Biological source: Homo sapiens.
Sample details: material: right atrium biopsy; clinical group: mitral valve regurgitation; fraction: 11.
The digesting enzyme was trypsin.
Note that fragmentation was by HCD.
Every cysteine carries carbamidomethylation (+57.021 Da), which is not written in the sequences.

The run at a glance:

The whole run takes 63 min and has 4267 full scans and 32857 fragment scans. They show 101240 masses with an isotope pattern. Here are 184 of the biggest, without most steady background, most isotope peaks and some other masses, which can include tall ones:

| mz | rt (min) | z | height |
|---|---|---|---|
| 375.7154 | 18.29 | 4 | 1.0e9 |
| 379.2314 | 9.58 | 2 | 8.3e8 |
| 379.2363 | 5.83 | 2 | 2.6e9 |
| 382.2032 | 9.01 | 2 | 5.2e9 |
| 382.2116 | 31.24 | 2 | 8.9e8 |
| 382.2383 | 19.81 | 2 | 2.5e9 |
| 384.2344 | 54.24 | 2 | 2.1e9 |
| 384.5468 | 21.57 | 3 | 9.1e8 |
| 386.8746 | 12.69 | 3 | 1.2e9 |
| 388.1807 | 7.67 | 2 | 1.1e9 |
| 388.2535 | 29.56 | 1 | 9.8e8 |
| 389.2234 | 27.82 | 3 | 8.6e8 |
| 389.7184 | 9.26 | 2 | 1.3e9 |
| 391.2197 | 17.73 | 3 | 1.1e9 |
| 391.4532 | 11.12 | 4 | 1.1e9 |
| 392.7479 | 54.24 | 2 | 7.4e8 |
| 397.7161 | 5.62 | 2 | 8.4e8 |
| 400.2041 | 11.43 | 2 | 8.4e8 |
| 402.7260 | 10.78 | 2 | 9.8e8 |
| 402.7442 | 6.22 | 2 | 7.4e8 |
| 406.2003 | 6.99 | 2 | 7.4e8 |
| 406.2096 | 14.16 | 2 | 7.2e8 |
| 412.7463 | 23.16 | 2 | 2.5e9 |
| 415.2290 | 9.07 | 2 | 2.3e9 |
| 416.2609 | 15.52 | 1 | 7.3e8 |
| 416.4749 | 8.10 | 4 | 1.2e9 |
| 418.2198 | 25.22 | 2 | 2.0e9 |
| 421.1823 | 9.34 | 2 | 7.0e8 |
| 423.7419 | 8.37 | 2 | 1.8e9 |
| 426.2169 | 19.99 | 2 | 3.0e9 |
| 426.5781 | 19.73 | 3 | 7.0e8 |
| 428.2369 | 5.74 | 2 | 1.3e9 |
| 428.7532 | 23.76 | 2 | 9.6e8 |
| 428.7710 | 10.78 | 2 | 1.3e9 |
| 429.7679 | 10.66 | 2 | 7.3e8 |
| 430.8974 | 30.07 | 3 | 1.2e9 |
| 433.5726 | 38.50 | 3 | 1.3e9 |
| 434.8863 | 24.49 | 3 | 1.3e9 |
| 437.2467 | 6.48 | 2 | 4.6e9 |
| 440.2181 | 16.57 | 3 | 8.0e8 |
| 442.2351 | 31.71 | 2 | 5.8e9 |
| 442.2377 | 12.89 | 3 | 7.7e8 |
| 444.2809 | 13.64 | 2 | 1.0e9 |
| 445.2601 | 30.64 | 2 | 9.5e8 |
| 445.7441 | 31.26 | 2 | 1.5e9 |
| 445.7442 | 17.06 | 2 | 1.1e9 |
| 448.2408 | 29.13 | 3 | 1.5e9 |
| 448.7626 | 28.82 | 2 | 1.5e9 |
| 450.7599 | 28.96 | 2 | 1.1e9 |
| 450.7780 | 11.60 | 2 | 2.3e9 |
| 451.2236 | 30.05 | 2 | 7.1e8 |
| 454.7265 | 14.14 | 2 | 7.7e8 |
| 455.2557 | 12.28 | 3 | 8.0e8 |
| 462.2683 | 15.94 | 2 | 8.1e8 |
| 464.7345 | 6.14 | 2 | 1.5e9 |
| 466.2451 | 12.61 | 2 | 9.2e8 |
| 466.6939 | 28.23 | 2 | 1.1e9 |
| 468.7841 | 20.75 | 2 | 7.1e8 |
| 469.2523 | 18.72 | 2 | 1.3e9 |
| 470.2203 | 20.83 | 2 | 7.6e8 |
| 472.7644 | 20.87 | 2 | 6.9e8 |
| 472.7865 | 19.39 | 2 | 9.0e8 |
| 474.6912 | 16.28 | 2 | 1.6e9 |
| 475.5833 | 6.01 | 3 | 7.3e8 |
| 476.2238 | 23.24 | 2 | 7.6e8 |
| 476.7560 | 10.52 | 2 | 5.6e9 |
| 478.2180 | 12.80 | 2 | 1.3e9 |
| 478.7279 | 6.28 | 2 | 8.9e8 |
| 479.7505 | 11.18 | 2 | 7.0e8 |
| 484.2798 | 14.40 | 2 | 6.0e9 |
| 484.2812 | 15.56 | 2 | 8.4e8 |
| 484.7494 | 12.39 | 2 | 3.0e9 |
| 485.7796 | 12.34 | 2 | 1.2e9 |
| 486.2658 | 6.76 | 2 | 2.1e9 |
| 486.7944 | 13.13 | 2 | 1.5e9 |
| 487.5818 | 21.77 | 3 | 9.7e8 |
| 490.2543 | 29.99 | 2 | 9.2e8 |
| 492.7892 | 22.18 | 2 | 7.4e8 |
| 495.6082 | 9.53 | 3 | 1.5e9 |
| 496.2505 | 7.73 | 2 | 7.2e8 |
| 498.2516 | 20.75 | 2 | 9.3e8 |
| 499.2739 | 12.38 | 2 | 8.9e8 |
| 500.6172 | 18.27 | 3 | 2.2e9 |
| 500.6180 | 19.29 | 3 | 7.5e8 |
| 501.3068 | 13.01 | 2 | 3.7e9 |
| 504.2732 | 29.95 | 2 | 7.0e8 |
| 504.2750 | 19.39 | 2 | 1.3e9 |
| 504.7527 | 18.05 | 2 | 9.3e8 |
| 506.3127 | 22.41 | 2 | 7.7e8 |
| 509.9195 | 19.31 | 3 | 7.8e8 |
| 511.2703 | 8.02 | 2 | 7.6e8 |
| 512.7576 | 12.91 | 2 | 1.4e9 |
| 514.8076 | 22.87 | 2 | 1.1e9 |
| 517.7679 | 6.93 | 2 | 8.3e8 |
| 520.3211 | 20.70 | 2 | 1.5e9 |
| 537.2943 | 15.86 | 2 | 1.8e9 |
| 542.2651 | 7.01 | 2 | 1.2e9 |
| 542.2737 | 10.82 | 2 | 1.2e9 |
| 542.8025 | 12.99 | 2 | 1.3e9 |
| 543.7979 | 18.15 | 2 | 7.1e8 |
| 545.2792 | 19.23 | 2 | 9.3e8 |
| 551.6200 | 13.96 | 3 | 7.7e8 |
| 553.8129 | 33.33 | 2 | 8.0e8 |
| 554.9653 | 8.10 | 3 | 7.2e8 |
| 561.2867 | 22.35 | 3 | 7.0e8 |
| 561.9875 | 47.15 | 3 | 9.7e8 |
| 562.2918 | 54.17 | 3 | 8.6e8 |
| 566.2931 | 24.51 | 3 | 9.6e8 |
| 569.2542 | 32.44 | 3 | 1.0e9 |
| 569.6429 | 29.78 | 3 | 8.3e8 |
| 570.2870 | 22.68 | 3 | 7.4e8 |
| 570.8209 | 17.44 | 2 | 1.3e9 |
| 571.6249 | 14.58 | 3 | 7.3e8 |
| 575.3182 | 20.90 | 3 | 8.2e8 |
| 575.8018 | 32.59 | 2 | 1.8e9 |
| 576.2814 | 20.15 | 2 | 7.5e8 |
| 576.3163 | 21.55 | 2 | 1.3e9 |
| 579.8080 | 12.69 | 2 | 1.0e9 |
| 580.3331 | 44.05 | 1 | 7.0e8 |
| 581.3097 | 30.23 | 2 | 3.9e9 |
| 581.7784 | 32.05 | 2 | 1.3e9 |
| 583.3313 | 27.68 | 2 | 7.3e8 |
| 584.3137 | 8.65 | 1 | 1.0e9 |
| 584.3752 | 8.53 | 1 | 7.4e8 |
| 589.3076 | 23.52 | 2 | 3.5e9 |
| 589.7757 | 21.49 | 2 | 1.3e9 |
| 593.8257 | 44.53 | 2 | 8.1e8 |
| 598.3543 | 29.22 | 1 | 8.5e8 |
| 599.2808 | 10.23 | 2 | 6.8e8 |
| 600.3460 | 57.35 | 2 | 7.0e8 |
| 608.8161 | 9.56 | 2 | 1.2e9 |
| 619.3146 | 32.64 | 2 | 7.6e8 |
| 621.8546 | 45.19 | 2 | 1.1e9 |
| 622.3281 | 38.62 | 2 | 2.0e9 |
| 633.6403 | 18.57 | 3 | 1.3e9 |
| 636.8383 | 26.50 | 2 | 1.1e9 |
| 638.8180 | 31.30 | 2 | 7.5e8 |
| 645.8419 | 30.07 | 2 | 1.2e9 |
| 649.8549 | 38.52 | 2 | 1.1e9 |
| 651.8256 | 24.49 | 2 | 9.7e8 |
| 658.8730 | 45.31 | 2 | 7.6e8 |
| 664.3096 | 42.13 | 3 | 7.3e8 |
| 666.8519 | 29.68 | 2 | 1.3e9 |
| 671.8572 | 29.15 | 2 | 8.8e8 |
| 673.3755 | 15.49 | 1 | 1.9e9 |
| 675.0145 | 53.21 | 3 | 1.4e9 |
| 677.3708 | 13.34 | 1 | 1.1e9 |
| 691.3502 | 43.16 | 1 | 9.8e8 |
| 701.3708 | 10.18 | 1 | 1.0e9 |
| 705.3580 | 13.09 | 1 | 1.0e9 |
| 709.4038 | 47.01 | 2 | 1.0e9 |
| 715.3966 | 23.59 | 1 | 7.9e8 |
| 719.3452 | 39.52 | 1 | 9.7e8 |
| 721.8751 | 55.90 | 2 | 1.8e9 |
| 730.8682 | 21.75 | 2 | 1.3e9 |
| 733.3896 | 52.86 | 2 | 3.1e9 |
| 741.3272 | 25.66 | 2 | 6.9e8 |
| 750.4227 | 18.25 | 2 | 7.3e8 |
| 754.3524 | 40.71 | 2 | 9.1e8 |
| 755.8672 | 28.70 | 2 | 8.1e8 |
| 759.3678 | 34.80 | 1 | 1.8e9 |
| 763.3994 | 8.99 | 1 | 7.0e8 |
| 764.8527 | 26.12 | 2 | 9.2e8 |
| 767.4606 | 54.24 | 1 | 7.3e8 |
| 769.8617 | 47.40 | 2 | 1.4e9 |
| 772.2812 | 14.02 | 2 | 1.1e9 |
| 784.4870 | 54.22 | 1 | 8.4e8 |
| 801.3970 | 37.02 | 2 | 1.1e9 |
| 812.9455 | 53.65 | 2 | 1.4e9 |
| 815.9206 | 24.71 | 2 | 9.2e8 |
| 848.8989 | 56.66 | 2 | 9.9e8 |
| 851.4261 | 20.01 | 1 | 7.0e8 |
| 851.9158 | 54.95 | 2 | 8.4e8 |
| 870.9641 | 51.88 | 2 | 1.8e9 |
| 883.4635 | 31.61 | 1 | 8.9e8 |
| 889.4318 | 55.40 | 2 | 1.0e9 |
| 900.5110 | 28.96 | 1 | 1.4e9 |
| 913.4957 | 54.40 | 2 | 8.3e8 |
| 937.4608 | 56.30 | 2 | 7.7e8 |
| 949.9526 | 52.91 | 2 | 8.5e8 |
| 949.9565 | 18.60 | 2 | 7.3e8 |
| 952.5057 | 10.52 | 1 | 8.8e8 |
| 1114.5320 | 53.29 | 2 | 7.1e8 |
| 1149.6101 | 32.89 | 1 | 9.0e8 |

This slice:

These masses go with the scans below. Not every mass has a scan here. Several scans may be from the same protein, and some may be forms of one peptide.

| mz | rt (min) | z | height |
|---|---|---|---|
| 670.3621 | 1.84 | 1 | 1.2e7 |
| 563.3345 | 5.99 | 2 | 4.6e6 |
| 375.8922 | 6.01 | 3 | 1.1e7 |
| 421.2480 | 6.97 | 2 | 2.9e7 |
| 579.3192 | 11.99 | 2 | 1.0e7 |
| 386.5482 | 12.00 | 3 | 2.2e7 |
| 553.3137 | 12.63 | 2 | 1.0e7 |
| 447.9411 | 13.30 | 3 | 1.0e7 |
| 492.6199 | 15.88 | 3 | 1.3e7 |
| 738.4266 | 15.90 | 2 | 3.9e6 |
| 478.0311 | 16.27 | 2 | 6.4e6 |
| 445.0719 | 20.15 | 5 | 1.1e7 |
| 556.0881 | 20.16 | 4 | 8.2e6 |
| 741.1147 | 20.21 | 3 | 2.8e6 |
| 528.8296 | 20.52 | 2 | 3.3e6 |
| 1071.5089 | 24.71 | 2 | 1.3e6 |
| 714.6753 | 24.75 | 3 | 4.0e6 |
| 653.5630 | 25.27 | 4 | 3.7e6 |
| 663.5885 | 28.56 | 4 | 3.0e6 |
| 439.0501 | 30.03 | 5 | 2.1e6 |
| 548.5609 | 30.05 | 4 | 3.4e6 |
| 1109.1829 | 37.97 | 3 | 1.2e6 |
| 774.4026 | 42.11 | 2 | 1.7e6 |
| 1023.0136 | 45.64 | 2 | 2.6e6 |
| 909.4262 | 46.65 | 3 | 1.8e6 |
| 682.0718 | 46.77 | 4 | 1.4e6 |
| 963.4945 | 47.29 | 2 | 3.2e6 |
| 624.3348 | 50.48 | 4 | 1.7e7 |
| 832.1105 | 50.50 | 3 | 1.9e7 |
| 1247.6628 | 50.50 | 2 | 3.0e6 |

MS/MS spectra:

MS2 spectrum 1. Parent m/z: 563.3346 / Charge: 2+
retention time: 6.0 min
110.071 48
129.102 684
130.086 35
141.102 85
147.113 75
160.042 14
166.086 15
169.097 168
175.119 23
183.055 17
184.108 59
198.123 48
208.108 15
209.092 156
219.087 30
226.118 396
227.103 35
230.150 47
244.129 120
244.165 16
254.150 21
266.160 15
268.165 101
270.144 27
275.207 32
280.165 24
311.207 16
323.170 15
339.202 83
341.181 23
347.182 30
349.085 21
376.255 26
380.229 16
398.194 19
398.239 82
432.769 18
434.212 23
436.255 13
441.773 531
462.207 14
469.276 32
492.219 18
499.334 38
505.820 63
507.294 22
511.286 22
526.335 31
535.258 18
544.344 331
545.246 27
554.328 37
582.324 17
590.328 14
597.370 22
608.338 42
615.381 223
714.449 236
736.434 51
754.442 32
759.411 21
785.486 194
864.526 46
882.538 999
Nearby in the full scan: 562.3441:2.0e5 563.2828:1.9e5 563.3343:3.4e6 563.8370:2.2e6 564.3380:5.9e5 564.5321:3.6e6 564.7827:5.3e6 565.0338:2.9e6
Ranked matches:
1. DKPAVAPATKK (confidence 0.99)
Protein: Titin (TTN, Q8WZ42)
Peak identities:
129.102 y(1)-H2O
130.086 y(1)-NH3
141.102 internal PA-CO
147.113 y(1)
169.097 internal PA
226.118 b(2)-H2O
227.103 b(2)-NH3
230.150 internal TK
244.129 b(2)
268.165 internal PAV
270.144 internal PAT
275.207 y(2)
323.170 b(3)-H2O
339.202 internal PAVA
341.181 b(3)
376.255 y(3)
398.239 internal PATK
432.769 y(9)-H2O 2+
436.255 internal PAVAP
441.773 y(9) 2+
505.820 y(10) 2+
507.294 internal PAVAPA
511.286 b(5)
526.335 y(5)-H2O
544.344 y(5)
554.328 parent-H2O 2+
582.324 b(6)
597.370 y(6)-H2O
615.381 y(6)
714.449 y(7)
785.486 y(8)
864.526 y(9)-H2O
882.538 y(9)

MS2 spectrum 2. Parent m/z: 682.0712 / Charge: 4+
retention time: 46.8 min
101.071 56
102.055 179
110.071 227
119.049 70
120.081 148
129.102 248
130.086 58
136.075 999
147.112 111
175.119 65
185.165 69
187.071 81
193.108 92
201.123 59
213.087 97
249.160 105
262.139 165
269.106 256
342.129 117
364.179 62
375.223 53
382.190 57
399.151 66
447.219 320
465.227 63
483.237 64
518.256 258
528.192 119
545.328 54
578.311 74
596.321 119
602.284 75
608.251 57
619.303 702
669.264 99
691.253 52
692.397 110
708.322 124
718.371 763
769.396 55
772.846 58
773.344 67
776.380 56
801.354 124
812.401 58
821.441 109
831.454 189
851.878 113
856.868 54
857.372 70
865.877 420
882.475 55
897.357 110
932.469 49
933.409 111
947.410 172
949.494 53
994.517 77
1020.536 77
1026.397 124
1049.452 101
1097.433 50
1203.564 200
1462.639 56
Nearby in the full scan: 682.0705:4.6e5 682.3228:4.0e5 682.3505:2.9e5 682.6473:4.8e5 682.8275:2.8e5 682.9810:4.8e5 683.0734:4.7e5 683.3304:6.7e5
Ranked matches:
1. HMLTIKDCGFPDEGEYIVTAGQDK isolated at M+1 (confidence 0.99)
Protein: Titin (TTN, Q8WZ42)
Peak identities:
101.071 imm(Q)
102.055 imm(E)
110.071 imm(H)
120.081 imm(F)
129.102 y(1)-H2O
130.086 y(1)-NH3
136.075 imm(Y)
147.112 y(1)
187.071 internal EG
201.123 internal VT
213.087 internal PD
262.139 y(2)
269.106 b(2)
342.129 internal PDE
364.179 b(3)-H2O
382.190 b(3)
399.151 internal PDEG
447.219 y(4)
465.227 b(4)-H2O
483.237 b(4)
518.256 y(5)
528.192 internal PDEGE
578.311 b(5)-H2O
596.321 b(5)
602.284 b(10) 2+
619.303 y(6)
691.253 internal PDEGEY
708.322 b(12) 2+
718.371 y(7)
772.846 b(13) 2+
773.344 b(13) 2+ iso1
801.354 b(14) 2+
831.454 y(8)
856.868 b(15)-H2O 2+
857.372 b(15)-NH3 2+
865.877 b(15) 2+
947.410 b(16) 2+
994.517 y(9)
1203.564 b(10)

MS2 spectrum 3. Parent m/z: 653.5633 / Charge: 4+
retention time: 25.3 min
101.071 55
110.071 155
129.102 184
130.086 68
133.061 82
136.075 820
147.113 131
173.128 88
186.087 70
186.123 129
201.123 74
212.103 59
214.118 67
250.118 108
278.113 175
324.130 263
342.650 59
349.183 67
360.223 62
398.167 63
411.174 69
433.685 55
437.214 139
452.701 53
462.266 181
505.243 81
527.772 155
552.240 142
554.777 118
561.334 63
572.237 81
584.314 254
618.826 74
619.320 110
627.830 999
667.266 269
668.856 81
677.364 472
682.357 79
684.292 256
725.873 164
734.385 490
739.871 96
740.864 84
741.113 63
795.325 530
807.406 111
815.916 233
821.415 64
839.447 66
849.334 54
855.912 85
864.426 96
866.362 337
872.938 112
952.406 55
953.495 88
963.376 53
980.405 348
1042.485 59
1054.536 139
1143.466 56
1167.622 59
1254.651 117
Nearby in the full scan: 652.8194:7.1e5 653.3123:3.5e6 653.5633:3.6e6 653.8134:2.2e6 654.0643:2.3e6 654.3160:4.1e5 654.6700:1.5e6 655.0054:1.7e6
Ranked matches:
1. DAHLDDQANYNVSLTNHRGENVK isolated at M+1 (confidence 0.99)
Protein: Titin (TTN, Q8WZ42)
Peak identities:
101.071 imm(Q)
110.071 imm(H)
129.102 y(1)-H2O
130.086 y(1)-NH3
136.075 imm(Y)
147.113 y(1)
173.128 internal SL-CO
186.087 internal AN
186.123 internal NV-CO
201.123 internal SL
214.118 internal NV
250.118 internal NY-CO
278.113 internal NY
324.130 b(3)
360.223 y(3)
398.167 b(7) 2+
433.685 b(8) 2+
437.214 b(4)
527.772 y(9) 2+
552.240 b(5)
572.237 b(10) 2+
584.314 y(10) 2+
618.826 y(11)-H2O 2+
619.320 y(11)-NH3 2+
627.830 y(11) 2+
667.266 b(6)
668.856 y(12)-NH3 2+
677.364 y(12) 2+
725.873 y(13)-NH3 2+
734.385 y(13) 2+
795.325 b(7)
807.406 y(14)-NH3 2+
815.916 y(14) 2+
839.447 y(7)
849.334 b(8)-NH3
864.426 y(15)-NH3 2+
866.362 b(8)
872.938 y(15) 2+
952.406 a(9)
953.495 y(8)
963.376 b(9)-NH3
980.405 b(9)
1054.536 y(9)
1143.466 b(10)
1167.622 y(10)
1254.651 y(11)

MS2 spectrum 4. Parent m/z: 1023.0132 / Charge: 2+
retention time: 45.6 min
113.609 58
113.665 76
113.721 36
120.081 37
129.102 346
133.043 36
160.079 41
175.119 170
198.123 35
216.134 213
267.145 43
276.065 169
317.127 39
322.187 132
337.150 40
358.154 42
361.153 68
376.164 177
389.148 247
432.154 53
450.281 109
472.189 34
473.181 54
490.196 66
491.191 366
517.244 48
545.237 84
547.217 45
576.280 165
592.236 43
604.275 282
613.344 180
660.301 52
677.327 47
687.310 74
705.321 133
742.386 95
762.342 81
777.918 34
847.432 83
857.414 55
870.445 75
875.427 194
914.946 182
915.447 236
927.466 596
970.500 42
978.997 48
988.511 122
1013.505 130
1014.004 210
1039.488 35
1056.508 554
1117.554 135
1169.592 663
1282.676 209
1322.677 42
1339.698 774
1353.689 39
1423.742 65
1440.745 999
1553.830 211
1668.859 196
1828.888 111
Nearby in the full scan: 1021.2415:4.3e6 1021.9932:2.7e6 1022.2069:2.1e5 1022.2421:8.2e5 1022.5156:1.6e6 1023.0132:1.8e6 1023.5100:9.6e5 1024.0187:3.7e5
Ranked matches:
1. SKCDITGLLEGQEYKFR isolated at M+1 (confidence 0.99)
Protein: Titin (TTN, Q8WZ42)
Peak identities:
120.081 imm(F)
133.043 imm(C(cam))
175.119 y(1)
198.123 b(2)-H2O
216.134 b(2)
276.065 internal CD
322.187 y(2)
358.154 b(3)-H2O
376.164 b(3)
389.148 internal CDI
450.281 y(3)
473.181 b(4)-H2O
490.196 internal CDIT
491.191 b(4)
517.244 internal KCDI
576.280 a(5)
604.275 b(5)
613.344 y(4)
677.327 a(6)
687.310 b(6)-H2O
705.321 b(6)
742.386 y(5)
762.342 b(7)
847.432 a(8)
857.414 b(8)-H2O
870.445 y(6)
875.427 b(8)
914.946 y(15) 2+
915.447 y(15) 2+ iso1
927.466 y(7)
970.500 b(9)-H2O
978.997 y(16) 2+
988.511 b(9)
1013.505 parent-H2O 2+
1014.004 parent-NH3 2+
1039.488 y(8)-NH3
1056.508 y(8)
1117.554 b(10)
1169.592 y(9)
1282.676 y(10)
1322.677 y(11)-NH3
1339.698 y(11)
1440.745 y(12)
1553.830 y(13)
1668.859 y(14)
1828.888 y(15)

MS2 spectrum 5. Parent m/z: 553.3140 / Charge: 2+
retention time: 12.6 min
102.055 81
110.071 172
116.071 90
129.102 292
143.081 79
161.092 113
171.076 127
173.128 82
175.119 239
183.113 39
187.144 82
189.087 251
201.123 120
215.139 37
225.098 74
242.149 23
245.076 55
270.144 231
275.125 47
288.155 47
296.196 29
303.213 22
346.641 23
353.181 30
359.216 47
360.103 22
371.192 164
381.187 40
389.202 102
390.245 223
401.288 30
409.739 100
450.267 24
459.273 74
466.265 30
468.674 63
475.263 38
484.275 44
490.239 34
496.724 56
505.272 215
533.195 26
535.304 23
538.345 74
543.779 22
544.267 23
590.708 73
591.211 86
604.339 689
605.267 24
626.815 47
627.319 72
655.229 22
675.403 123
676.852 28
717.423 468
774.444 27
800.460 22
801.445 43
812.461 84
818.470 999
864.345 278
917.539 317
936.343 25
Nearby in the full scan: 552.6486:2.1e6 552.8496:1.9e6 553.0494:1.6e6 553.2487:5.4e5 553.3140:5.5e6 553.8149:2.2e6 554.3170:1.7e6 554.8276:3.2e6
Ranked matches:
1. STVTIVDSKR (confidence 0.99)
Protein: Titin (TTN, Q8WZ42)
Peak identities:
161.092 a(2)
171.076 b(2)-H2O
173.128 internal TV-CO
175.119 y(1)
183.113 internal TV-H2O
187.144 internal TI-CO
189.087 b(2)
201.123 internal TV
215.139 internal TI
270.144 b(3)-H2O
288.155 b(3)
303.213 y(2)
359.216 y(6) 2+
371.192 b(4)-H2O
389.202 b(4)
390.245 y(3)
409.739 y(7) 2+
450.267 y(8)-H2O 2+
459.273 y(8) 2+
484.275 b(5)-H2O
505.272 y(4)
604.339 y(5)
717.423 y(6)
800.460 y(7)-H2O
801.445 y(7)-NH3
818.470 y(7)
917.539 y(8)

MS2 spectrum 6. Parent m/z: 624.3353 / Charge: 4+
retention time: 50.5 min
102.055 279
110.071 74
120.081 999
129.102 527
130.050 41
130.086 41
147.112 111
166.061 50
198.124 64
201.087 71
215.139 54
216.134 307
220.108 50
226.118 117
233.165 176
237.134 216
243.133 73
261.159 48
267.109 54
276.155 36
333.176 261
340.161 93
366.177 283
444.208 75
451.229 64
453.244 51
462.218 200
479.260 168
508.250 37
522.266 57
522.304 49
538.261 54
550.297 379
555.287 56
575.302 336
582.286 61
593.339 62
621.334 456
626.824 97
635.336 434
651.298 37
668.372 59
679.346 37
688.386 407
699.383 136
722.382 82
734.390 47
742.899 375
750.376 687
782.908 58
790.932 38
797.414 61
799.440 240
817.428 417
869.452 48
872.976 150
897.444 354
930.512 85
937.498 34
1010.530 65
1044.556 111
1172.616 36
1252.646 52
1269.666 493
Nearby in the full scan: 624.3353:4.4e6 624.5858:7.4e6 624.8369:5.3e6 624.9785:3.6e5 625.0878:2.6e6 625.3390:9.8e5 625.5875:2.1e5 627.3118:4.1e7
Ranked matches:
1. VHELAAEFISKPQNLEILEGEK (confidence 0.99)
Protein: Titin (TTN, Q8WZ42)
Peak identities:
102.055 imm(E)
110.071 imm(H)
120.081 imm(F)
129.102 y(1)-H2O
130.086 y(1)-NH3
147.112 y(1)
198.124 internal PQ-CO
201.087 internal AE
215.139 internal EL-CO
216.134 internal SK
226.118 internal PQ
233.165 internal FI-CO
237.134 b(2)
243.133 internal EL
261.159 internal FI
267.109 internal HE
276.155 y(2)
333.176 y(3)
340.161 internal PQN
366.177 b(3)
444.208 y(4)-H2O
451.229 internal HELA
453.244 internal PQNL
462.218 y(4)
479.260 b(4)
522.304 a(5)
550.297 b(5)
575.302 y(5)
582.286 internal PQNLE
593.339 a(6)
621.334 b(6)
626.824 y(11)-NH3 2+
635.336 y(11) 2+
688.386 y(6)
699.383 y(12) 2+
722.382 a(7)
734.390 y(13)-NH3 2+
742.899 y(13) 2+
750.376 b(7)
782.908 b(14) 2+
790.932 y(14)-NH3 2+
799.440 y(14) 2+
817.428 y(7)
869.452 a(8)
872.976 y(15) 2+
897.444 b(8)
930.512 y(8)
937.498 y(16) 2+
1010.530 b(9)
1044.556 y(9)
1172.616 y(10)
1252.646 y(11)-NH3
1269.666 y(11)

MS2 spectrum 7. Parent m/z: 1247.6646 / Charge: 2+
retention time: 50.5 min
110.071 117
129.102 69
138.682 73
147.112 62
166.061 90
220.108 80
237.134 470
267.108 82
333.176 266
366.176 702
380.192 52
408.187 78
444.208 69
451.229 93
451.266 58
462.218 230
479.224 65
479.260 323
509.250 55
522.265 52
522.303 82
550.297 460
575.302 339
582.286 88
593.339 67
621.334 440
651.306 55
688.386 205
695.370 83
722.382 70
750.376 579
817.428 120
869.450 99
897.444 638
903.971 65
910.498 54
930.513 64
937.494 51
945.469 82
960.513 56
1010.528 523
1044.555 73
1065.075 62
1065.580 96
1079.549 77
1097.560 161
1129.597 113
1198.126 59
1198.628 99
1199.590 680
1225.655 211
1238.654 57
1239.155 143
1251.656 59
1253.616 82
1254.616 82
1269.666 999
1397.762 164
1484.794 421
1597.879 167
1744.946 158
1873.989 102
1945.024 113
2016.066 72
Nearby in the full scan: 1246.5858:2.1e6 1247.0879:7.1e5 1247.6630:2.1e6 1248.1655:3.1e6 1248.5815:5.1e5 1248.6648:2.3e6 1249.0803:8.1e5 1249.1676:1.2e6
Same neutral mass as scan 6, in a different charge state and at about the same time. Recurring here: that scan's y(4), y(5), y(6), y(7), y(8), y(9), y(11) and y(16) 2+.
Ranked matches:
1. VHELAAEFISKPQNLEILEGEK (confidence 0.99)
Protein: Titin (TTN, Q8WZ42)
Peak identities:
110.071 imm(H)
129.102 y(1)-H2O
147.112 y(1)
237.134 b(2)
267.108 internal HE
333.176 y(3)
366.176 b(3)
380.192 internal HEL
444.208 y(4)-H2O
451.229 internal HELA
451.266 a(4)
462.218 y(4)
479.260 b(4)
522.303 a(5)
550.297 b(5)
575.302 y(5)
582.286 internal PQNLE
593.339 a(6)
621.334 b(6)
688.386 y(6)
695.370 internal PQNLEI
722.382 a(7)
750.376 b(7)
817.428 y(7)
869.450 a(8)
897.444 b(8)
903.971 b(16) 2+
930.513 y(8)
937.494 y(16) 2+
960.513 b(17) 2+
1010.528 b(9)
1044.555 y(9)
1065.075 y(19) 2+
1065.580 y(19) 2+ iso1
1079.549 b(10)-H2O
1097.560 b(10)
1129.597 y(20) 2+
1198.126 y(21) 2+
1198.628 y(21) 2+ iso1
1225.655 b(11)
1238.654 parent-H2O 2+
1239.155 parent-NH3 2+
1251.656 y(11)-H2O
1269.666 y(11)
1397.762 y(12)
1484.794 y(13)
1597.879 y(14)
1744.946 y(15)
1873.989 y(16)
1945.024 y(17)
2016.066 y(18)

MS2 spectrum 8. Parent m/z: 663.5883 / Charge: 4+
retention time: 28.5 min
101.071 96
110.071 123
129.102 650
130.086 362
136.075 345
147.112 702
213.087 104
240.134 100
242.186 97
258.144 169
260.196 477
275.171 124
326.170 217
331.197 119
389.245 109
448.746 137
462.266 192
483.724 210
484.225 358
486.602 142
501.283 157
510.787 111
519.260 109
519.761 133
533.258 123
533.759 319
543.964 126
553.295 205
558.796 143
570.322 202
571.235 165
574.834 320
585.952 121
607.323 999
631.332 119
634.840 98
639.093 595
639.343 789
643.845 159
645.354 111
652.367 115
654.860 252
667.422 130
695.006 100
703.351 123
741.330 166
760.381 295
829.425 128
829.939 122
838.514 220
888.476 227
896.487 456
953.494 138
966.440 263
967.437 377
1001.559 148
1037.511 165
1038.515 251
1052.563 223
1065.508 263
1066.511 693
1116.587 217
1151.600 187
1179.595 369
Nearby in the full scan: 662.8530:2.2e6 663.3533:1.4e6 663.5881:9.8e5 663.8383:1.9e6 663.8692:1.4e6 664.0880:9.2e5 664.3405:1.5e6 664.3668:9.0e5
Ranked matches:
1. RKLRPGS[Phospho]GGEKPPDEAPFTYQLK (confidence 0.75)
Protein: Titin (TTN, Q8WZ42), if the peptide is right
Peak identities:
101.071 imm(Q)
129.102 y(1)-H2O
130.086 y(1)-NH3
136.075 imm(Y)
147.112 y(1)
242.186 y(2)-H2O
260.196 y(2)
389.245 b(7)-H3PO4 2+
448.746 y(7) 2+
510.787 b(10)-H3PO4 2+
519.260 b(14) 3+
574.834 b(11)-H3PO4 2+
585.952 b(16) 3+
639.093 parent-H3PO4 4+
639.343 parent-H3PO4 4+ iso1
652.367 y(5)
703.351 y(12) 2+
896.487 y(7)

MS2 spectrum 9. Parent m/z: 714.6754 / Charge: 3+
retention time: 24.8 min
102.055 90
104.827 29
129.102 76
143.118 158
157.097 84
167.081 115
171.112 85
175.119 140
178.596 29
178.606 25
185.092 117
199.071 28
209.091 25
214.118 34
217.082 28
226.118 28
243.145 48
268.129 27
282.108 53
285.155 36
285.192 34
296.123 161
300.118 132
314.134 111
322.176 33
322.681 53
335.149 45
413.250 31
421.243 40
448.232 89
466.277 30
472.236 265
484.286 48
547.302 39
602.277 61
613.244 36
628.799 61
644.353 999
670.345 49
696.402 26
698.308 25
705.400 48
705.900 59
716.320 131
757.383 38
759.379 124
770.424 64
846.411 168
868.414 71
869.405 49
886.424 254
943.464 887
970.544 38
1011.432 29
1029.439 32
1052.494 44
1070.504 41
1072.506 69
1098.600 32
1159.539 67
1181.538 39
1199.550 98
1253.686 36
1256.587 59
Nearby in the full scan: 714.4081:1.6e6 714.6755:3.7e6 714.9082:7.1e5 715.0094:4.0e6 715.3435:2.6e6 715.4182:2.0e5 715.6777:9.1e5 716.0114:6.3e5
Ranked matches:
1. AVNKAGESEPSEPSDPVLCR (confidence 0.99)
Protein: Titin (TTN, Q8WZ42)
Peak identities:
102.055 imm(E)
143.118 a(2)
157.097 internal PS-CO
167.081 internal PS-H2O
171.112 b(2)
175.119 y(1)
185.092 internal PS
199.071 internal ES-H2O
214.118 internal VN
217.082 internal ES
243.145 internal NK
268.129 b(3)-NH3
282.108 internal PSD-H2O
285.155 b(3)
296.123 internal SEP-H2O
300.118 internal PSD
314.134 internal SEP
322.681 y(5) 2+
335.149 y(2)
413.250 b(4)
448.232 y(3)
466.277 b(5)-H2O
472.236 y(8) 2+
484.286 b(5)
547.302 y(4)
613.244 internal PSEPSD
628.799 y(11) 2+
644.353 y(5)
670.345 b(7)
757.383 b(8)
759.379 y(6)
846.411 y(7)
868.414 b(9)-H2O
869.405 b(9)-NH3
886.424 b(9)
943.464 y(8)
1052.494 b(11)-H2O
1070.504 b(11)
1072.506 y(9)
1159.539 y(10)
1181.538 b(12)-H2O
1199.550 b(12)
1256.587 y(11)

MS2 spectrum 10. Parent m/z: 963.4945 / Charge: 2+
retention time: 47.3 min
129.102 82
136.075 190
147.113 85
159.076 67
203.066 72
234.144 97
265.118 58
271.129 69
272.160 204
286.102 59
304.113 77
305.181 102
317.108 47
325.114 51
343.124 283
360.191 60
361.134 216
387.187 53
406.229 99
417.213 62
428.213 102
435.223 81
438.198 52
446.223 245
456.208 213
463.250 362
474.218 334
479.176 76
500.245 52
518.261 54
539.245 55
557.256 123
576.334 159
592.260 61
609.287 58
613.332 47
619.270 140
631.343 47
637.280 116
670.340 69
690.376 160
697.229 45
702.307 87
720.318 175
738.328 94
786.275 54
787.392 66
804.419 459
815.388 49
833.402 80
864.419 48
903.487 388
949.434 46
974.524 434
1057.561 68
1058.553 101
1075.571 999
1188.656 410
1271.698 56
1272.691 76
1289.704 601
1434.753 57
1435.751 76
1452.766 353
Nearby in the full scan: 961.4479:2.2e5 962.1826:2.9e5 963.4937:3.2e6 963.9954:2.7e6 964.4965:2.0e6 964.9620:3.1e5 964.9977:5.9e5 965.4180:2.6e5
Ranked matches:
1. SDTGLYTITAVNNLGTASK (confidence 0.99)
Protein: Titin (TTN, Q8WZ42)
Peak identities:
129.102 y(1)-H2O
136.075 imm(Y)
147.113 y(1)
159.076 internal TG
203.066 b(2)
234.144 y(2)
265.118 internal YT
272.160 internal TGL
286.102 b(3)-H2O
304.113 b(3)
305.181 y(3)
343.124 b(4)-H2O
361.134 b(4)
387.187 internal DTGL
406.229 y(4)
435.223 internal TGLY
446.223 y(5)-NH3
456.208 b(5)-H2O
463.250 y(5)
474.218 b(5)
576.334 y(6)
609.287 a(6)
619.270 b(6)-H2O
637.280 b(6)
690.376 y(7)
720.318 b(7)-H2O
738.328 b(7)
787.392 y(8)-NH3
804.419 y(8)
833.402 b(8)-H2O
903.487 y(9)
974.524 y(10)
1057.561 y(11)-H2O
1058.553 y(11)-NH3
1075.571 y(11)
1188.656 y(12)
1271.698 y(13)-H2O
1272.691 y(13)-H2O iso1
1289.704 y(13)
1434.753 y(14)-H2O
1435.751 y(14)-NH3
1452.766 y(14)

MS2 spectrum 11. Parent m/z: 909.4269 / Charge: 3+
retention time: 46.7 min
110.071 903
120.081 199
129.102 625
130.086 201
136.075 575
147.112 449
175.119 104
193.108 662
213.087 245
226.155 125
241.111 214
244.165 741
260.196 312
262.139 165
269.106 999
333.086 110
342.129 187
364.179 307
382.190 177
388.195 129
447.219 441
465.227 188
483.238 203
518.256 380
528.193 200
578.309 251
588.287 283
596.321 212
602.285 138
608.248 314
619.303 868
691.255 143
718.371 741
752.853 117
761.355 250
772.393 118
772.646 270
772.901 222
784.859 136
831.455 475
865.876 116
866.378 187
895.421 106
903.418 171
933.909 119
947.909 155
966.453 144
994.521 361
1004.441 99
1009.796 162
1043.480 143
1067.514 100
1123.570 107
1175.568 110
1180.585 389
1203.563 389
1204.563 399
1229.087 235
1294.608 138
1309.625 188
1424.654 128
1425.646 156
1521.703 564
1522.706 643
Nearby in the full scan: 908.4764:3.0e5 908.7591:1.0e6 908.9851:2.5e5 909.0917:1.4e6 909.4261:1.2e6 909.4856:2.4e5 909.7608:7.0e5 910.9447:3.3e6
Ranked matches:
1. HMLTIKDCGFPDEGEYIVTAGQDK isolated at M+2 (confidence 0.99)
Protein: Titin (TTN, Q8WZ42)
Peak identities:
110.071 imm(H)
120.081 imm(F)
129.102 y(1)-H2O
130.086 y(1)-NH3
136.075 imm(Y)
147.112 y(1)
213.087 internal PD
241.111 a(2)
262.139 y(2)
269.106 b(2)
333.086 internal DCG
342.129 internal PDE
364.179 b(3)-H2O
382.190 b(3)
447.219 y(4)
465.227 b(4)-H2O
483.238 b(4)
518.256 y(5)
528.193 internal PDEGE
578.309 b(5)-H2O
596.321 b(5)
602.285 b(10) 2+
619.303 y(6)
691.255 internal PDEGEY
718.371 y(7)
761.355 y(14) 2+
831.455 y(8)
865.876 b(15) 2+
866.378 b(15) 2+ iso1
994.521 y(9)
1123.570 y(10)
1175.568 a(10)
1180.585 y(11)
1203.563 b(10)
1204.563 b(10) iso1
1309.625 y(12)
1424.654 y(13)
1425.646 y(13) iso1
1521.703 y(14)
1522.706 y(14) iso1

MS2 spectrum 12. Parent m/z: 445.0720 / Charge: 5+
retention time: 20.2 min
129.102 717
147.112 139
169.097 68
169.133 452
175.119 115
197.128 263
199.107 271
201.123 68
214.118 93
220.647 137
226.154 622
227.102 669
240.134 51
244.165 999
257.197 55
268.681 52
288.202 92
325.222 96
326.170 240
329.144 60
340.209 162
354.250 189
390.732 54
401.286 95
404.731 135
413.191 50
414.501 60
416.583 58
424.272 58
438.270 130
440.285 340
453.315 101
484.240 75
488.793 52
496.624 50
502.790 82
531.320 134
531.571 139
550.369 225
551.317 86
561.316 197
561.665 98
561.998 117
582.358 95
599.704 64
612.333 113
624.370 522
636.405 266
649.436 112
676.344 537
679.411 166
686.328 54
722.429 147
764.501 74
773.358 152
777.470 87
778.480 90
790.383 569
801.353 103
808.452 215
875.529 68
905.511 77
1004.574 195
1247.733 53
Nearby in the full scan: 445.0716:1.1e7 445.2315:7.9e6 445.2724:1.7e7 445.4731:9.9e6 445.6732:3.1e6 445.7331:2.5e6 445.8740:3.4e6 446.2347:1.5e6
Ranked matches:
1. VPEVPKKPVPEEKKPVPVPK (confidence 0.99)
Protein: Titin (TTN, Q8WZ42)
Peak identities:
129.102 y(1)-H2O
147.112 y(1)
169.133 a(2)
197.128 b(2)
220.647 y(4) 2+
226.154 y(2)-H2O
244.165 y(2)
325.222 y(3)-H2O
326.170 b(3)
354.250 internal PKK
416.583 y(11) 3+
438.270 b(8) 2+
440.285 y(4)
453.315 internal VPKK
484.240 internal PEEK
550.369 internal PKKPV
551.317 internal PEVPK
561.665 b(15) 3+
561.998 b(15) 3+ iso1
599.704 y(16) 3+
612.333 internal PEEKK
624.370 y(11) 2+
636.405 y(6)
679.411 internal PEVPKK
722.429 y(13) 2+
764.501 y(7)
777.470 y(14)-H2O 2+
778.480 b(7)
875.529 b(8)
1247.733 y(11)

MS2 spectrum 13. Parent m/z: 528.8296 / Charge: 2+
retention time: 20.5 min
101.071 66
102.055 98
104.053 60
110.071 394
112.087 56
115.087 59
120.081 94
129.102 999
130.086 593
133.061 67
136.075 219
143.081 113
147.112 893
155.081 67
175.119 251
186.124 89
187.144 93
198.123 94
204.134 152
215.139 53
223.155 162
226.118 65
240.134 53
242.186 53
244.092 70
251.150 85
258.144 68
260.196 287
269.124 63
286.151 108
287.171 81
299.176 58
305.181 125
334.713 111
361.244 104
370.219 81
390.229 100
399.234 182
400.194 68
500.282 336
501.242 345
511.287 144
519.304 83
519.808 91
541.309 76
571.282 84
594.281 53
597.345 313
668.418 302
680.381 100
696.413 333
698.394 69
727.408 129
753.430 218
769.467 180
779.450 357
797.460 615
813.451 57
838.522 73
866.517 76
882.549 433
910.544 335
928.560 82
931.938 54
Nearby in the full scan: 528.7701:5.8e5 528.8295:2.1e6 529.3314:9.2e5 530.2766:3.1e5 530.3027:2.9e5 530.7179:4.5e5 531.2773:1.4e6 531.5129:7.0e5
Ranked matches:
1. VNRLNVTLK (confidence 0.99)
Protein: Titin (TTN, Q8WZ42)
Peak identities:
112.087 imm(R-NH3)
129.102 y(1)-H2O
130.086 y(1)-NH3
147.112 y(1)
186.124 a(2)
242.186 y(2)-H2O
260.196 y(2)
299.176 b(5) 2+
361.244 y(3)
370.219 b(3)
390.229 b(7)-H2O 2+
399.234 b(7) 2+
597.345 b(5)
668.418 a(6)
696.413 b(6)
769.467 a(7)
779.450 b(7)-H2O
797.460 b(7)
882.549 a(8)
910.544 b(8)

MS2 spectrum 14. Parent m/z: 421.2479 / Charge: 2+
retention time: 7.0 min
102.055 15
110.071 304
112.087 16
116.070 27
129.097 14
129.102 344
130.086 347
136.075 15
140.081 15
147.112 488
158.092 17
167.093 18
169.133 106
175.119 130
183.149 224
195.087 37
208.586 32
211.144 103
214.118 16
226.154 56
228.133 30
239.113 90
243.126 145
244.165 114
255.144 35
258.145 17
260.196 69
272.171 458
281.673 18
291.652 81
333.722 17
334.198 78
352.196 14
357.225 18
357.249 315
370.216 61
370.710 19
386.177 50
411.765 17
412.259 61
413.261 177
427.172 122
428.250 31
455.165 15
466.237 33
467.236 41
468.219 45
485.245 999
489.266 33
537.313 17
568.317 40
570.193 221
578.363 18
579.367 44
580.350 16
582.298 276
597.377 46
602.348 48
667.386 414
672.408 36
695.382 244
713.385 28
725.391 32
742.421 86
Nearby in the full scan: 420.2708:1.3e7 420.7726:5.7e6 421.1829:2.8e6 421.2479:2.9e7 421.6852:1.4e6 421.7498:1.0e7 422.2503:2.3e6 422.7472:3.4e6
Ranked matches:
1. VNRDPIK (confidence 0.99)
Protein: Titin (TTN, Q8WZ42)
Peak identities:
112.087 imm(R-NH3)
129.102 y(1)-H2O
130.086 y(1)-NH3
147.112 y(1)
183.149 internal PI-CO
211.144 internal PI
214.118 b(2)
243.126 b(4) 2+
260.196 y(2)
291.652 b(5) 2+
357.249 y(3)
370.216 b(3)
386.177 internal NRD
467.236 b(4)-H2O
468.219 b(4)-NH3
485.245 b(4)
582.298 b(5)
667.386 a(6)
695.382 b(6)
725.391 y(6)-NH3
742.421 y(6)

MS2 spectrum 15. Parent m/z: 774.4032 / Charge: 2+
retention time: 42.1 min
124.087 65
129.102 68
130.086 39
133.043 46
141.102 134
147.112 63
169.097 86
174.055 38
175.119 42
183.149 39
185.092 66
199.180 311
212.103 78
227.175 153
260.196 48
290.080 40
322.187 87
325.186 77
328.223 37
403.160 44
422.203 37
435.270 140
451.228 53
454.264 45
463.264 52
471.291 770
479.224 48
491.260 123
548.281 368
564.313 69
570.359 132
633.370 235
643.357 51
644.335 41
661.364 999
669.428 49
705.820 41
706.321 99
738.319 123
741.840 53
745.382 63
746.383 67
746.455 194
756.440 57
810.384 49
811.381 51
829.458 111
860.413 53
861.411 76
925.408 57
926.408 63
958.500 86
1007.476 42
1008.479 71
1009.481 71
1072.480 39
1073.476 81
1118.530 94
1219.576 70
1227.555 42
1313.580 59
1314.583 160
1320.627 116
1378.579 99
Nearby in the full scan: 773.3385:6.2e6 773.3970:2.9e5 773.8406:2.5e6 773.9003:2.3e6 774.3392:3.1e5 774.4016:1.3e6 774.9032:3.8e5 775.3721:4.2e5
Ranked matches:
1. LITTCECVVPNLK isolated at M+1 (confidence 0.99)
Protein: Titin (TTN, Q8WZ42)
Peak identities:
129.102 y(1)-H2O
130.086 y(1)-NH3
133.043 imm(C(cam))
147.112 y(1)
199.180 a(2)
227.175 b(2)
260.196 y(2)
325.186 internal PNL
328.223 b(3)
454.264 y(4)-NH3
471.291 y(4)
570.359 y(5)
669.428 y(6)
829.458 y(7)
958.500 y(8)
1118.530 y(9)
1219.576 y(10)
1320.627 y(11)

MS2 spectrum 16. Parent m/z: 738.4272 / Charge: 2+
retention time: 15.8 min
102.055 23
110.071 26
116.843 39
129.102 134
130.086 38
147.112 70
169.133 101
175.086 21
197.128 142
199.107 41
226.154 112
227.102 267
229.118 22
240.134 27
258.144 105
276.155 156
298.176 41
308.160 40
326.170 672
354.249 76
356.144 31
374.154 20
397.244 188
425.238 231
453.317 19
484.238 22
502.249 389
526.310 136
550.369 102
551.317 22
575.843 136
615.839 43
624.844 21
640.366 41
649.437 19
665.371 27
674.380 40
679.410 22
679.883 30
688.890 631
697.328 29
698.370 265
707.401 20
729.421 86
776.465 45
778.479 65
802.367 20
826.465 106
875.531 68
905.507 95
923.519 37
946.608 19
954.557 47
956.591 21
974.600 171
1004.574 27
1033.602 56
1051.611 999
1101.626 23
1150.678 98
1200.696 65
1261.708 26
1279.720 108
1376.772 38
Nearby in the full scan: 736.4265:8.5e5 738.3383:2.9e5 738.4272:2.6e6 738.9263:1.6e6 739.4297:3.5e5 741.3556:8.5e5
Against scan 12, this peptide measures about 745.48 Da lighter. Shared peaks include that scan's b(2), b(3), b(7), b(8) and y(1). Shifted by that mass: that scan's y(11) to 502.249 (y(4) here).
Ranked matches:
1. VPEVPKKPVPEEK (confidence 0.99)
Protein: Titin (TTN, Q8WZ42)
Peak identities:
102.055 imm(E)
129.102 y(1)-H2O
130.086 y(1)-NH3
147.112 y(1)
169.133 a(2)
197.128 b(2)
199.107 internal PE-CO
226.154 internal PK
227.102 internal PE
229.118 internal EV
258.144 y(2)-H2O
276.155 y(2)
298.176 a(3)
308.160 b(3)-H2O
326.170 b(3)
354.249 internal PKK
356.144 internal PEE
397.244 a(4)
425.238 b(4)
453.317 internal VPKK
484.238 y(4)-H2O
502.249 y(4)
526.310 y(9) 2+
550.369 internal PKKPV
551.317 internal PEVPK
575.843 y(10) 2+
640.366 y(11) 2+
665.371 b(12) 2+
679.410 internal PEVPKK
679.883 y(12)-H2O 2+
688.890 y(12) 2+
698.370 y(6)
729.421 parent-H2O 2+
778.479 b(7)
826.465 y(7)
875.531 b(8)
946.608 a(9)
954.557 y(8)
956.591 b(9)-H2O
974.600 b(9)
1033.602 y(9)-H2O
1051.611 y(9)
1150.678 y(10)
1200.696 b(11)
1261.708 y(11)-H2O
1279.720 y(11)
1376.772 y(12)

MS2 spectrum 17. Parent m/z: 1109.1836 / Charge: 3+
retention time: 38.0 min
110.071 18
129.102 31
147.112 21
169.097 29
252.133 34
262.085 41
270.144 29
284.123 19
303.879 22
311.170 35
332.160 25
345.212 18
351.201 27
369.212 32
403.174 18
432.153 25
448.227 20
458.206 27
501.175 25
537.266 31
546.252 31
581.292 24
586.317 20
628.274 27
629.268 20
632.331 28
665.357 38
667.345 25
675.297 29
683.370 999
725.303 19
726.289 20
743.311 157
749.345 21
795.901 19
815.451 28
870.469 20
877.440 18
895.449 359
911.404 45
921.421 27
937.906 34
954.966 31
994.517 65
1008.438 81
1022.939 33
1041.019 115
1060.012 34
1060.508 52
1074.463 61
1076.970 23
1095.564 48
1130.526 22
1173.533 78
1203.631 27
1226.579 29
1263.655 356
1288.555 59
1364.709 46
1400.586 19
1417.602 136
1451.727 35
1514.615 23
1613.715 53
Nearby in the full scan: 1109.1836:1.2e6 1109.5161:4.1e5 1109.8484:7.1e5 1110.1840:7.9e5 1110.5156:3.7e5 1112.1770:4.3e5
Ranked matches:
1. NKCGPGEPAYVDEPVNM[Oxidation]STPATVPDPPENVK (confidence 0.99)
Protein: Titin (TTN, Q8WZ42)
Peak identities:
129.102 y(1)-H2O
147.112 y(1)
169.097 internal PA
252.133 internal TPA-H2O
262.085 internal NM[Oxidation]
270.144 internal TPA
284.123 internal PGE
311.170 internal PVN
332.160 internal PAY
369.212 internal PATV
403.174 b(3)
448.227 y(8) 2+
458.206 internal PVNM[Oxidation]
537.266 internal PPENV
546.252 internal PAYVD
581.292 internal PATVPD
586.317 y(5)
632.331 y(12) 2+
665.357 y(6)-H2O
675.297 internal PAYVDE
683.370 y(6)
725.303 b(7)-H2O
726.289 b(7)-NH3
743.311 b(7)
877.440 y(8)-H2O
895.449 y(8)
911.404 b(9)
937.906 b(17) 2+
954.966 y(18) 2+
994.517 y(9)
1022.939 b(19)-H2O 2+
1074.463 b(10)
1095.564 y(10)
1173.533 b(11)
1263.655 y(12)
1288.555 b(12)
1364.709 y(13)
1400.586 b(13)-NH3
1417.602 b(13)
1451.727 y(14)
1613.715 b(15)

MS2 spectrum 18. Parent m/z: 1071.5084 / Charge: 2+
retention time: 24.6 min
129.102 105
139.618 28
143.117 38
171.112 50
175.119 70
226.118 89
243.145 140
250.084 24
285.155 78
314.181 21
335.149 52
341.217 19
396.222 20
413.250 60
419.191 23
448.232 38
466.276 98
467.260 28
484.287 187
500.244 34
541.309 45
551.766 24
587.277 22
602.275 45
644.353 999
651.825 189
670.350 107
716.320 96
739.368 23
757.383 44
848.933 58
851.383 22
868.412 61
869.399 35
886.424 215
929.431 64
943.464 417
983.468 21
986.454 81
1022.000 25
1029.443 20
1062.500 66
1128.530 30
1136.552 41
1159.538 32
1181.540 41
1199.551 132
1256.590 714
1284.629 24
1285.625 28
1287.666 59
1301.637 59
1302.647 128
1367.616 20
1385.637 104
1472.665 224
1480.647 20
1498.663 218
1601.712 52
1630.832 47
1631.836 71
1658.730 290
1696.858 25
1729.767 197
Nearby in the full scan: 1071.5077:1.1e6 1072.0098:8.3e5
The same neutral mass as scan 9, at another charge and at about the same time. Recurring here: that scan's b(12), y(1), y(2), y(3), y(5), y(8), y(10) and y(11).
Ranked matches:
1. AVNKAGESEPSEPSDPVLCR (confidence 0.99)
Protein: Titin (TTN, Q8WZ42)
Peak identities:
143.117 a(2)
171.112 b(2)
175.119 y(1)
243.145 internal NK
285.155 b(3)
314.181 internal NKA
335.149 y(2)
396.222 b(4)-NH3
413.250 b(4)
448.232 y(3)
466.276 b(5)-H2O
467.260 b(5)-NH3
484.287 b(5)
541.309 b(6)
644.353 y(5)
670.350 b(7)
739.368 b(8)-H2O
757.383 b(8)
868.412 b(9)-H2O
869.399 b(9)-NH3
886.424 b(9)
929.431 y(17) 2+
943.464 y(8)
983.468 b(10)
986.454 y(18) 2+
1062.500 parent-H2O 2+
1159.538 y(10)
1181.540 b(12)-H2O
1199.551 b(12)
1256.590 y(11)
1367.616 y(12)-H2O
1385.637 y(12)
1472.665 y(13)
1480.647 b(15)-H2O
1498.663 b(15)
1601.712 y(14)
1658.730 y(15)
1729.767 y(16)

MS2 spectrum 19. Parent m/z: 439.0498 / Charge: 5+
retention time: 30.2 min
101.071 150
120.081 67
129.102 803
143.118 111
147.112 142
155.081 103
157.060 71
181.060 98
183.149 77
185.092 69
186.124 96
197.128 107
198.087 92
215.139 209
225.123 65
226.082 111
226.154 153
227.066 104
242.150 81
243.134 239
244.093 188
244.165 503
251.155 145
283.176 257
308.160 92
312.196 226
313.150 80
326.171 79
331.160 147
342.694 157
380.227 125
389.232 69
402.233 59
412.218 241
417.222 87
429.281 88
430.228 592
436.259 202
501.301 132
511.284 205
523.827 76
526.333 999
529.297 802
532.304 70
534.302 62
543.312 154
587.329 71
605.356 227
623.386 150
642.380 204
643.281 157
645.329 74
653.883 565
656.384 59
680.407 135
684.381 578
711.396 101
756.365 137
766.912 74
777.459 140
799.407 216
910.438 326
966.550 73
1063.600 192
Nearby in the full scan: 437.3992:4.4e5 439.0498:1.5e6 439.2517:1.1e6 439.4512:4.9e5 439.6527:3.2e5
Ranked matches:
1. SDKVVIQDPYRLPGPPGKPK (confidence 0.99)
Protein: Titin (TTN, Q8WZ42)
Peak identities:
101.071 imm(Q)
129.102 y(1)-H2O
147.112 y(1)
155.081 internal PG
186.124 internal GK
226.154 y(2)-H2O
242.150 internal IQ
244.093 internal QD
244.165 y(2)
283.176 internal PGK
312.196 y(6) 2+
313.150 b(3)-H2O
331.160 b(3)
380.227 internal PPGK
389.232 y(8) 2+
402.233 a(4)
412.218 b(4)-H2O
417.222 internal PYR
429.281 y(4)
430.228 b(4)
436.259 y(12) 3+
501.301 a(5)
511.284 b(5)-H2O
523.827 y(10) 2+
526.333 y(5)
529.297 b(5)
534.302 internal PGPPGK
605.356 y(11) 2+
623.386 y(6)
642.380 b(6)
653.883 y(12) 2+
680.407 y(7)
684.381 internal PYRLPG
711.396 y(13) 2+
766.912 y(14)-NH3 2+
777.459 y(8)

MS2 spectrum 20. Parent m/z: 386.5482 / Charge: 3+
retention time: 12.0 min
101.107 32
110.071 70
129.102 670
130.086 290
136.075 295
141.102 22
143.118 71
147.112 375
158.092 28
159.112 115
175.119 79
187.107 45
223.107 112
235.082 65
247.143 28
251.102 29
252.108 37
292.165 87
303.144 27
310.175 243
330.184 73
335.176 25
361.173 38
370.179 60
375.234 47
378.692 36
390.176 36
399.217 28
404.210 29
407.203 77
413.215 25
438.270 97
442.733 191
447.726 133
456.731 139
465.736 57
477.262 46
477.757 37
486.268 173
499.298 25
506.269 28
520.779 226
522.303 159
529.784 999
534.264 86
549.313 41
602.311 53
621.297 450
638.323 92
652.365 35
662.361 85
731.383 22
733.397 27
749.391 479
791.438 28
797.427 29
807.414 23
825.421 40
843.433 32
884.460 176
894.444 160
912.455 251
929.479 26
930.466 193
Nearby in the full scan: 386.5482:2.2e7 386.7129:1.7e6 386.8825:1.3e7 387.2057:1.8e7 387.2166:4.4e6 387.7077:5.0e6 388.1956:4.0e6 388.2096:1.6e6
Ranked matches:
1. VSYRVDKYK (confidence 0.99)
Protein: Titin (TTN, Q8WZ42)
Peak identities:
101.107 imm(K)
129.102 y(1)-H2O
130.086 y(1)-NH3
136.075 imm(Y)
147.112 y(1)
159.112 a(2)
187.107 b(2)
292.165 y(2)-H2O
310.175 y(2)
407.203 internal SYR
438.270 y(3)
477.262 y(7)-H2O 2+
477.757 y(7)-NH3 2+
486.268 y(7) 2+
499.298 internal RVDK
506.269 b(4)
520.779 y(8)-H2O 2+
529.784 y(8) 2+
534.264 internal YRVD
652.365 y(5)
791.438 y(6)-NH3

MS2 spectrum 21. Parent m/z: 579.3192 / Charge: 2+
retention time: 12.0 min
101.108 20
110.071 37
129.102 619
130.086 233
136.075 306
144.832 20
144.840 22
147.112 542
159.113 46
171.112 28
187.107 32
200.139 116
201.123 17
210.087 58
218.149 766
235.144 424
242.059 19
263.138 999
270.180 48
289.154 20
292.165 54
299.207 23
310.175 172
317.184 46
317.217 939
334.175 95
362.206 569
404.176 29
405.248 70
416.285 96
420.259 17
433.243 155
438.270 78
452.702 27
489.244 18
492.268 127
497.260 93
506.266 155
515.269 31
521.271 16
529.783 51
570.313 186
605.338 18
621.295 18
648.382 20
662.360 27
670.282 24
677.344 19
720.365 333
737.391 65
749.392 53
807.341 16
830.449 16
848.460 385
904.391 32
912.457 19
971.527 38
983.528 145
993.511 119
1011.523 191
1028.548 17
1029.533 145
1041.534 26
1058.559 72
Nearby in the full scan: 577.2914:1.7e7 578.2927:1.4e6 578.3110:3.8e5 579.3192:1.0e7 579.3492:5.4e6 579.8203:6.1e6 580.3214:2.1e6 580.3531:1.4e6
The same neutral mass as scan 20, at another charge and at about the same time. Shared peaks include scan 20's b(2), b(4), y(1), y(2), y(3) and y(8) 2+.
Ranked matches:
1. VSYRVDKYK (confidence 0.99)
Protein: Titin (TTN, Q8WZ42)
Peak identities:
101.108 imm(K)
129.102 y(1)-H2O
130.086 y(1)-NH3
136.075 imm(Y)
147.112 y(1)
159.113 a(2)
187.107 b(2)
292.165 y(2)-H2O
310.175 y(2)
420.259 y(3)-H2O
438.270 y(3)
489.244 b(4)-NH3
497.260 b(8)-H2O 2+
506.266 b(4)
521.271 y(8)-NH3 2+
529.783 y(8) 2+
570.313 parent-H2O 2+
605.338 b(5)
720.365 b(6)
830.449 b(7)-H2O
848.460 b(7)
971.527 y(7)
983.528 a(8)
993.511 b(8)-H2O
1011.523 b(8)
1041.534 y(8)-NH3
1058.559 y(8)

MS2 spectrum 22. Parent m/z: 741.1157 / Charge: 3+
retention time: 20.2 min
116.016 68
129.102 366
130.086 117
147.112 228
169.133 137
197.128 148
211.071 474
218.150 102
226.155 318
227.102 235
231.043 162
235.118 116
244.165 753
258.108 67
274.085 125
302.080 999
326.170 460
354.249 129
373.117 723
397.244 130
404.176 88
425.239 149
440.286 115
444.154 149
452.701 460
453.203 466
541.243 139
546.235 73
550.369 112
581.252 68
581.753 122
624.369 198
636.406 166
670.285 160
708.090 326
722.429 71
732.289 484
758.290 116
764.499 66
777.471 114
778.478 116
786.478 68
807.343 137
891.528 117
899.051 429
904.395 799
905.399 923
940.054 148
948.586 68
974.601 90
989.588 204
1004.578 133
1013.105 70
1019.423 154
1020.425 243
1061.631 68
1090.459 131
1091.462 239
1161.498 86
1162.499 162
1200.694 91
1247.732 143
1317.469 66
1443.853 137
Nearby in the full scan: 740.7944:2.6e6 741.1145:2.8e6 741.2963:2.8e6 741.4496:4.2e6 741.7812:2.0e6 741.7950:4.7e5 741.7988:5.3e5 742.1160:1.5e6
Same neutral mass as scan 12, in a different charge state and at about the same time. Shared peaks include scan 12's y(1), y(2), y(4), y(6), y(7), y(11), y(11) 2+ and y(13) 2+.
Ranked matches:
1. VPEVPKKPVPEEKKPVPVPK (confidence 0.99)
Protein: Titin (TTN, Q8WZ42)
Peak identities:
129.102 y(1)-H2O
130.086 y(1)-NH3
147.112 y(1)
169.133 a(2)
197.128 b(2)
226.155 y(2)-H2O
244.165 y(2)
326.170 b(3)
354.249 internal PKK
397.244 a(4)
425.239 b(4)
440.286 y(4)
550.369 internal PKKPV
624.369 y(11) 2+
636.406 y(6)
708.090 y(19) 3+
722.429 y(13) 2+
764.499 y(7)
777.471 y(14)-H2O 2+
778.478 b(7)
786.478 y(14) 2+
891.528 b(16) 2+
899.051 y(16) 2+
940.054 b(17) 2+
948.586 y(17) 2+
974.601 b(9)
989.588 b(18) 2+
1013.105 y(18) 2+
1061.631 y(19) 2+
1200.694 b(11)
1247.732 y(11)
1443.853 y(13)

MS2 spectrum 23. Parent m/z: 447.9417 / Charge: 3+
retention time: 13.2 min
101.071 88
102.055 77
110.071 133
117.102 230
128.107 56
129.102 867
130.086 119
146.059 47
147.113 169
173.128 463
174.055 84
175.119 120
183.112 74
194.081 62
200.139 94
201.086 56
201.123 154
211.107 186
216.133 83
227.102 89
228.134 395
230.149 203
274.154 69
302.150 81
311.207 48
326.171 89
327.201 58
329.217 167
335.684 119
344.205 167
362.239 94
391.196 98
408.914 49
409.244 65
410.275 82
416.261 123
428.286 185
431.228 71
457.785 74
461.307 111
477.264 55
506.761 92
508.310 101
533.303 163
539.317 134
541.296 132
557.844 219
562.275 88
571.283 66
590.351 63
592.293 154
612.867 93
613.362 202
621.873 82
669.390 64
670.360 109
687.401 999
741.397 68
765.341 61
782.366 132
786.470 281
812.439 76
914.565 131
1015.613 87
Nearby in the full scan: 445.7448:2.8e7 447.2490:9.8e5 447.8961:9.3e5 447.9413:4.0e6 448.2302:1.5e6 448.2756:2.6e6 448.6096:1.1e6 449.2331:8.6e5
Ranked matches:
1. VQVTKVPEVSKK (confidence 0.99)
Protein: Titin (TTN, Q8WZ42)
Peak identities:
101.071 imm(Q)
102.055 imm(E)
129.102 y(1)-H2O
130.086 y(1)-NH3
147.113 y(1)
173.128 internal VT-CO
183.112 internal VT-H2O
200.139 a(2)
201.123 internal VT
211.107 b(2)-NH3
216.133 internal SK
227.102 internal PE
228.134 b(2)
230.149 internal TK
311.207 internal VTK-H2O
326.171 internal VPE
327.201 b(3)
329.217 internal VTK
344.205 y(6) 2+
362.239 y(3)
428.286 internal VTKV
457.785 y(8) 2+
461.307 y(4)
508.310 y(9) 2+
539.317 b(5)-NH3
541.296 internal PEVSK
557.844 y(10) 2+
590.351 y(5)
612.867 y(11)-H2O 2+
613.362 y(11)-NH3 2+
621.873 y(11) 2+
669.390 y(6)-H2O
687.401 y(6)
786.470 y(7)
914.565 y(8)
1015.613 y(9)

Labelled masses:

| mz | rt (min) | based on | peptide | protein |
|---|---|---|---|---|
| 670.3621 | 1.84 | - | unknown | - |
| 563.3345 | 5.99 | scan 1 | DKPAVAPATKK | TTN |
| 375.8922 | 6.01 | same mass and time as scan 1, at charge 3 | DKPAVAPATKK | TTN |
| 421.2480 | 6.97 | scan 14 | VNRDPIK | TTN |
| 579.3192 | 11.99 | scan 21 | VSYRVDKYK | TTN |
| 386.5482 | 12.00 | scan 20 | VSYRVDKYK | TTN |
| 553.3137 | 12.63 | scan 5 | STVTIVDSKR | TTN |
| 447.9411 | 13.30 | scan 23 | VQVTKVPEVSKK | TTN |
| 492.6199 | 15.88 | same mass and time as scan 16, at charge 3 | VPEVPKKPVPEEK | TTN |
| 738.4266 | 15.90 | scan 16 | VPEVPKKPVPEEK | TTN |
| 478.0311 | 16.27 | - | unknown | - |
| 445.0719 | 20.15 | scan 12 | VPEVPKKPVPEEKKPVPVPK | TTN |
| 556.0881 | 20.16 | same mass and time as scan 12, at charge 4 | VPEVPKKPVPEEKKPVPVPK | TTN |
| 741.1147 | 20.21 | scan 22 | VPEVPKKPVPEEKKPVPVPK | TTN |
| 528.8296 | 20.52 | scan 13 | VNRLNVTLK | TTN |
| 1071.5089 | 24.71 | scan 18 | AVNKAGESEPSEPSDPVLCR | TTN |
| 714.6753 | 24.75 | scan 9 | AVNKAGESEPSEPSDPVLCR | TTN |
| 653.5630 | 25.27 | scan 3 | DAHLDDQANYNVSLTNHRGENVK isolated at M+1 | TTN |
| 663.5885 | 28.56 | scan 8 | RKLRPGS[Phospho]GGEKPPDEAPFTYQLK (uncertain) | TTN, if the peptide is right |
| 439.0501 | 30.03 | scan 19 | SDKVVIQDPYRLPGPPGKPK | TTN |
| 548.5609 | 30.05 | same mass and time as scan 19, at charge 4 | SDKVVIQDPYRLPGPPGKPK | TTN |
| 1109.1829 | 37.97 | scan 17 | NKCGPGEPAYVDEPVNM[Oxidation]STPATVPDPPENVK | TTN |
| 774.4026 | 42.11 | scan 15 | LITTCECVVPNLK isolated at M+1 | TTN |
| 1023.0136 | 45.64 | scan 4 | SKCDITGLLEGQEYKFR isolated at M+1 | TTN |
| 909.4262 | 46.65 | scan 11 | HMLTIKDCGFPDEGEYIVTAGQDK isolated at M+2 | TTN |
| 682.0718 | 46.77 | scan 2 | HMLTIKDCGFPDEGEYIVTAGQDK isolated at M+1 | TTN |
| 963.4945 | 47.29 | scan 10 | SDTGLYTITAVNNLGTASK | TTN |
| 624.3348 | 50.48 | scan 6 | VHELAAEFISKPQNLEILEGEK | TTN |
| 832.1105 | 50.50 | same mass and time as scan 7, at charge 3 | VHELAAEFISKPQNLEILEGEK | TTN |
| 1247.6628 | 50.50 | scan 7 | VHELAAEFISKPQNLEILEGEK | TTN |

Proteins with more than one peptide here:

- Scans 1, 2, 3, 4, 5, 6, 7, 9, 10, 11, 12, 13, 14, 15, 16, 17, 18, 19, 20, 21, 22 and 23: 17 peptides of Titin (TTN, Q8WZ42). These scans cover residues 9364-9374, 10128-10139, 10243-10262, 13474-13495, 13627-13649, 13684-13692, 13706-13738, 14492-14522, 14673-14682, 14986-15005, 16179-16195, 16514-16533, 16687-16699, 17116-17134 and 17293-17299 of its 34350 residues. Scan 8 may belong here too.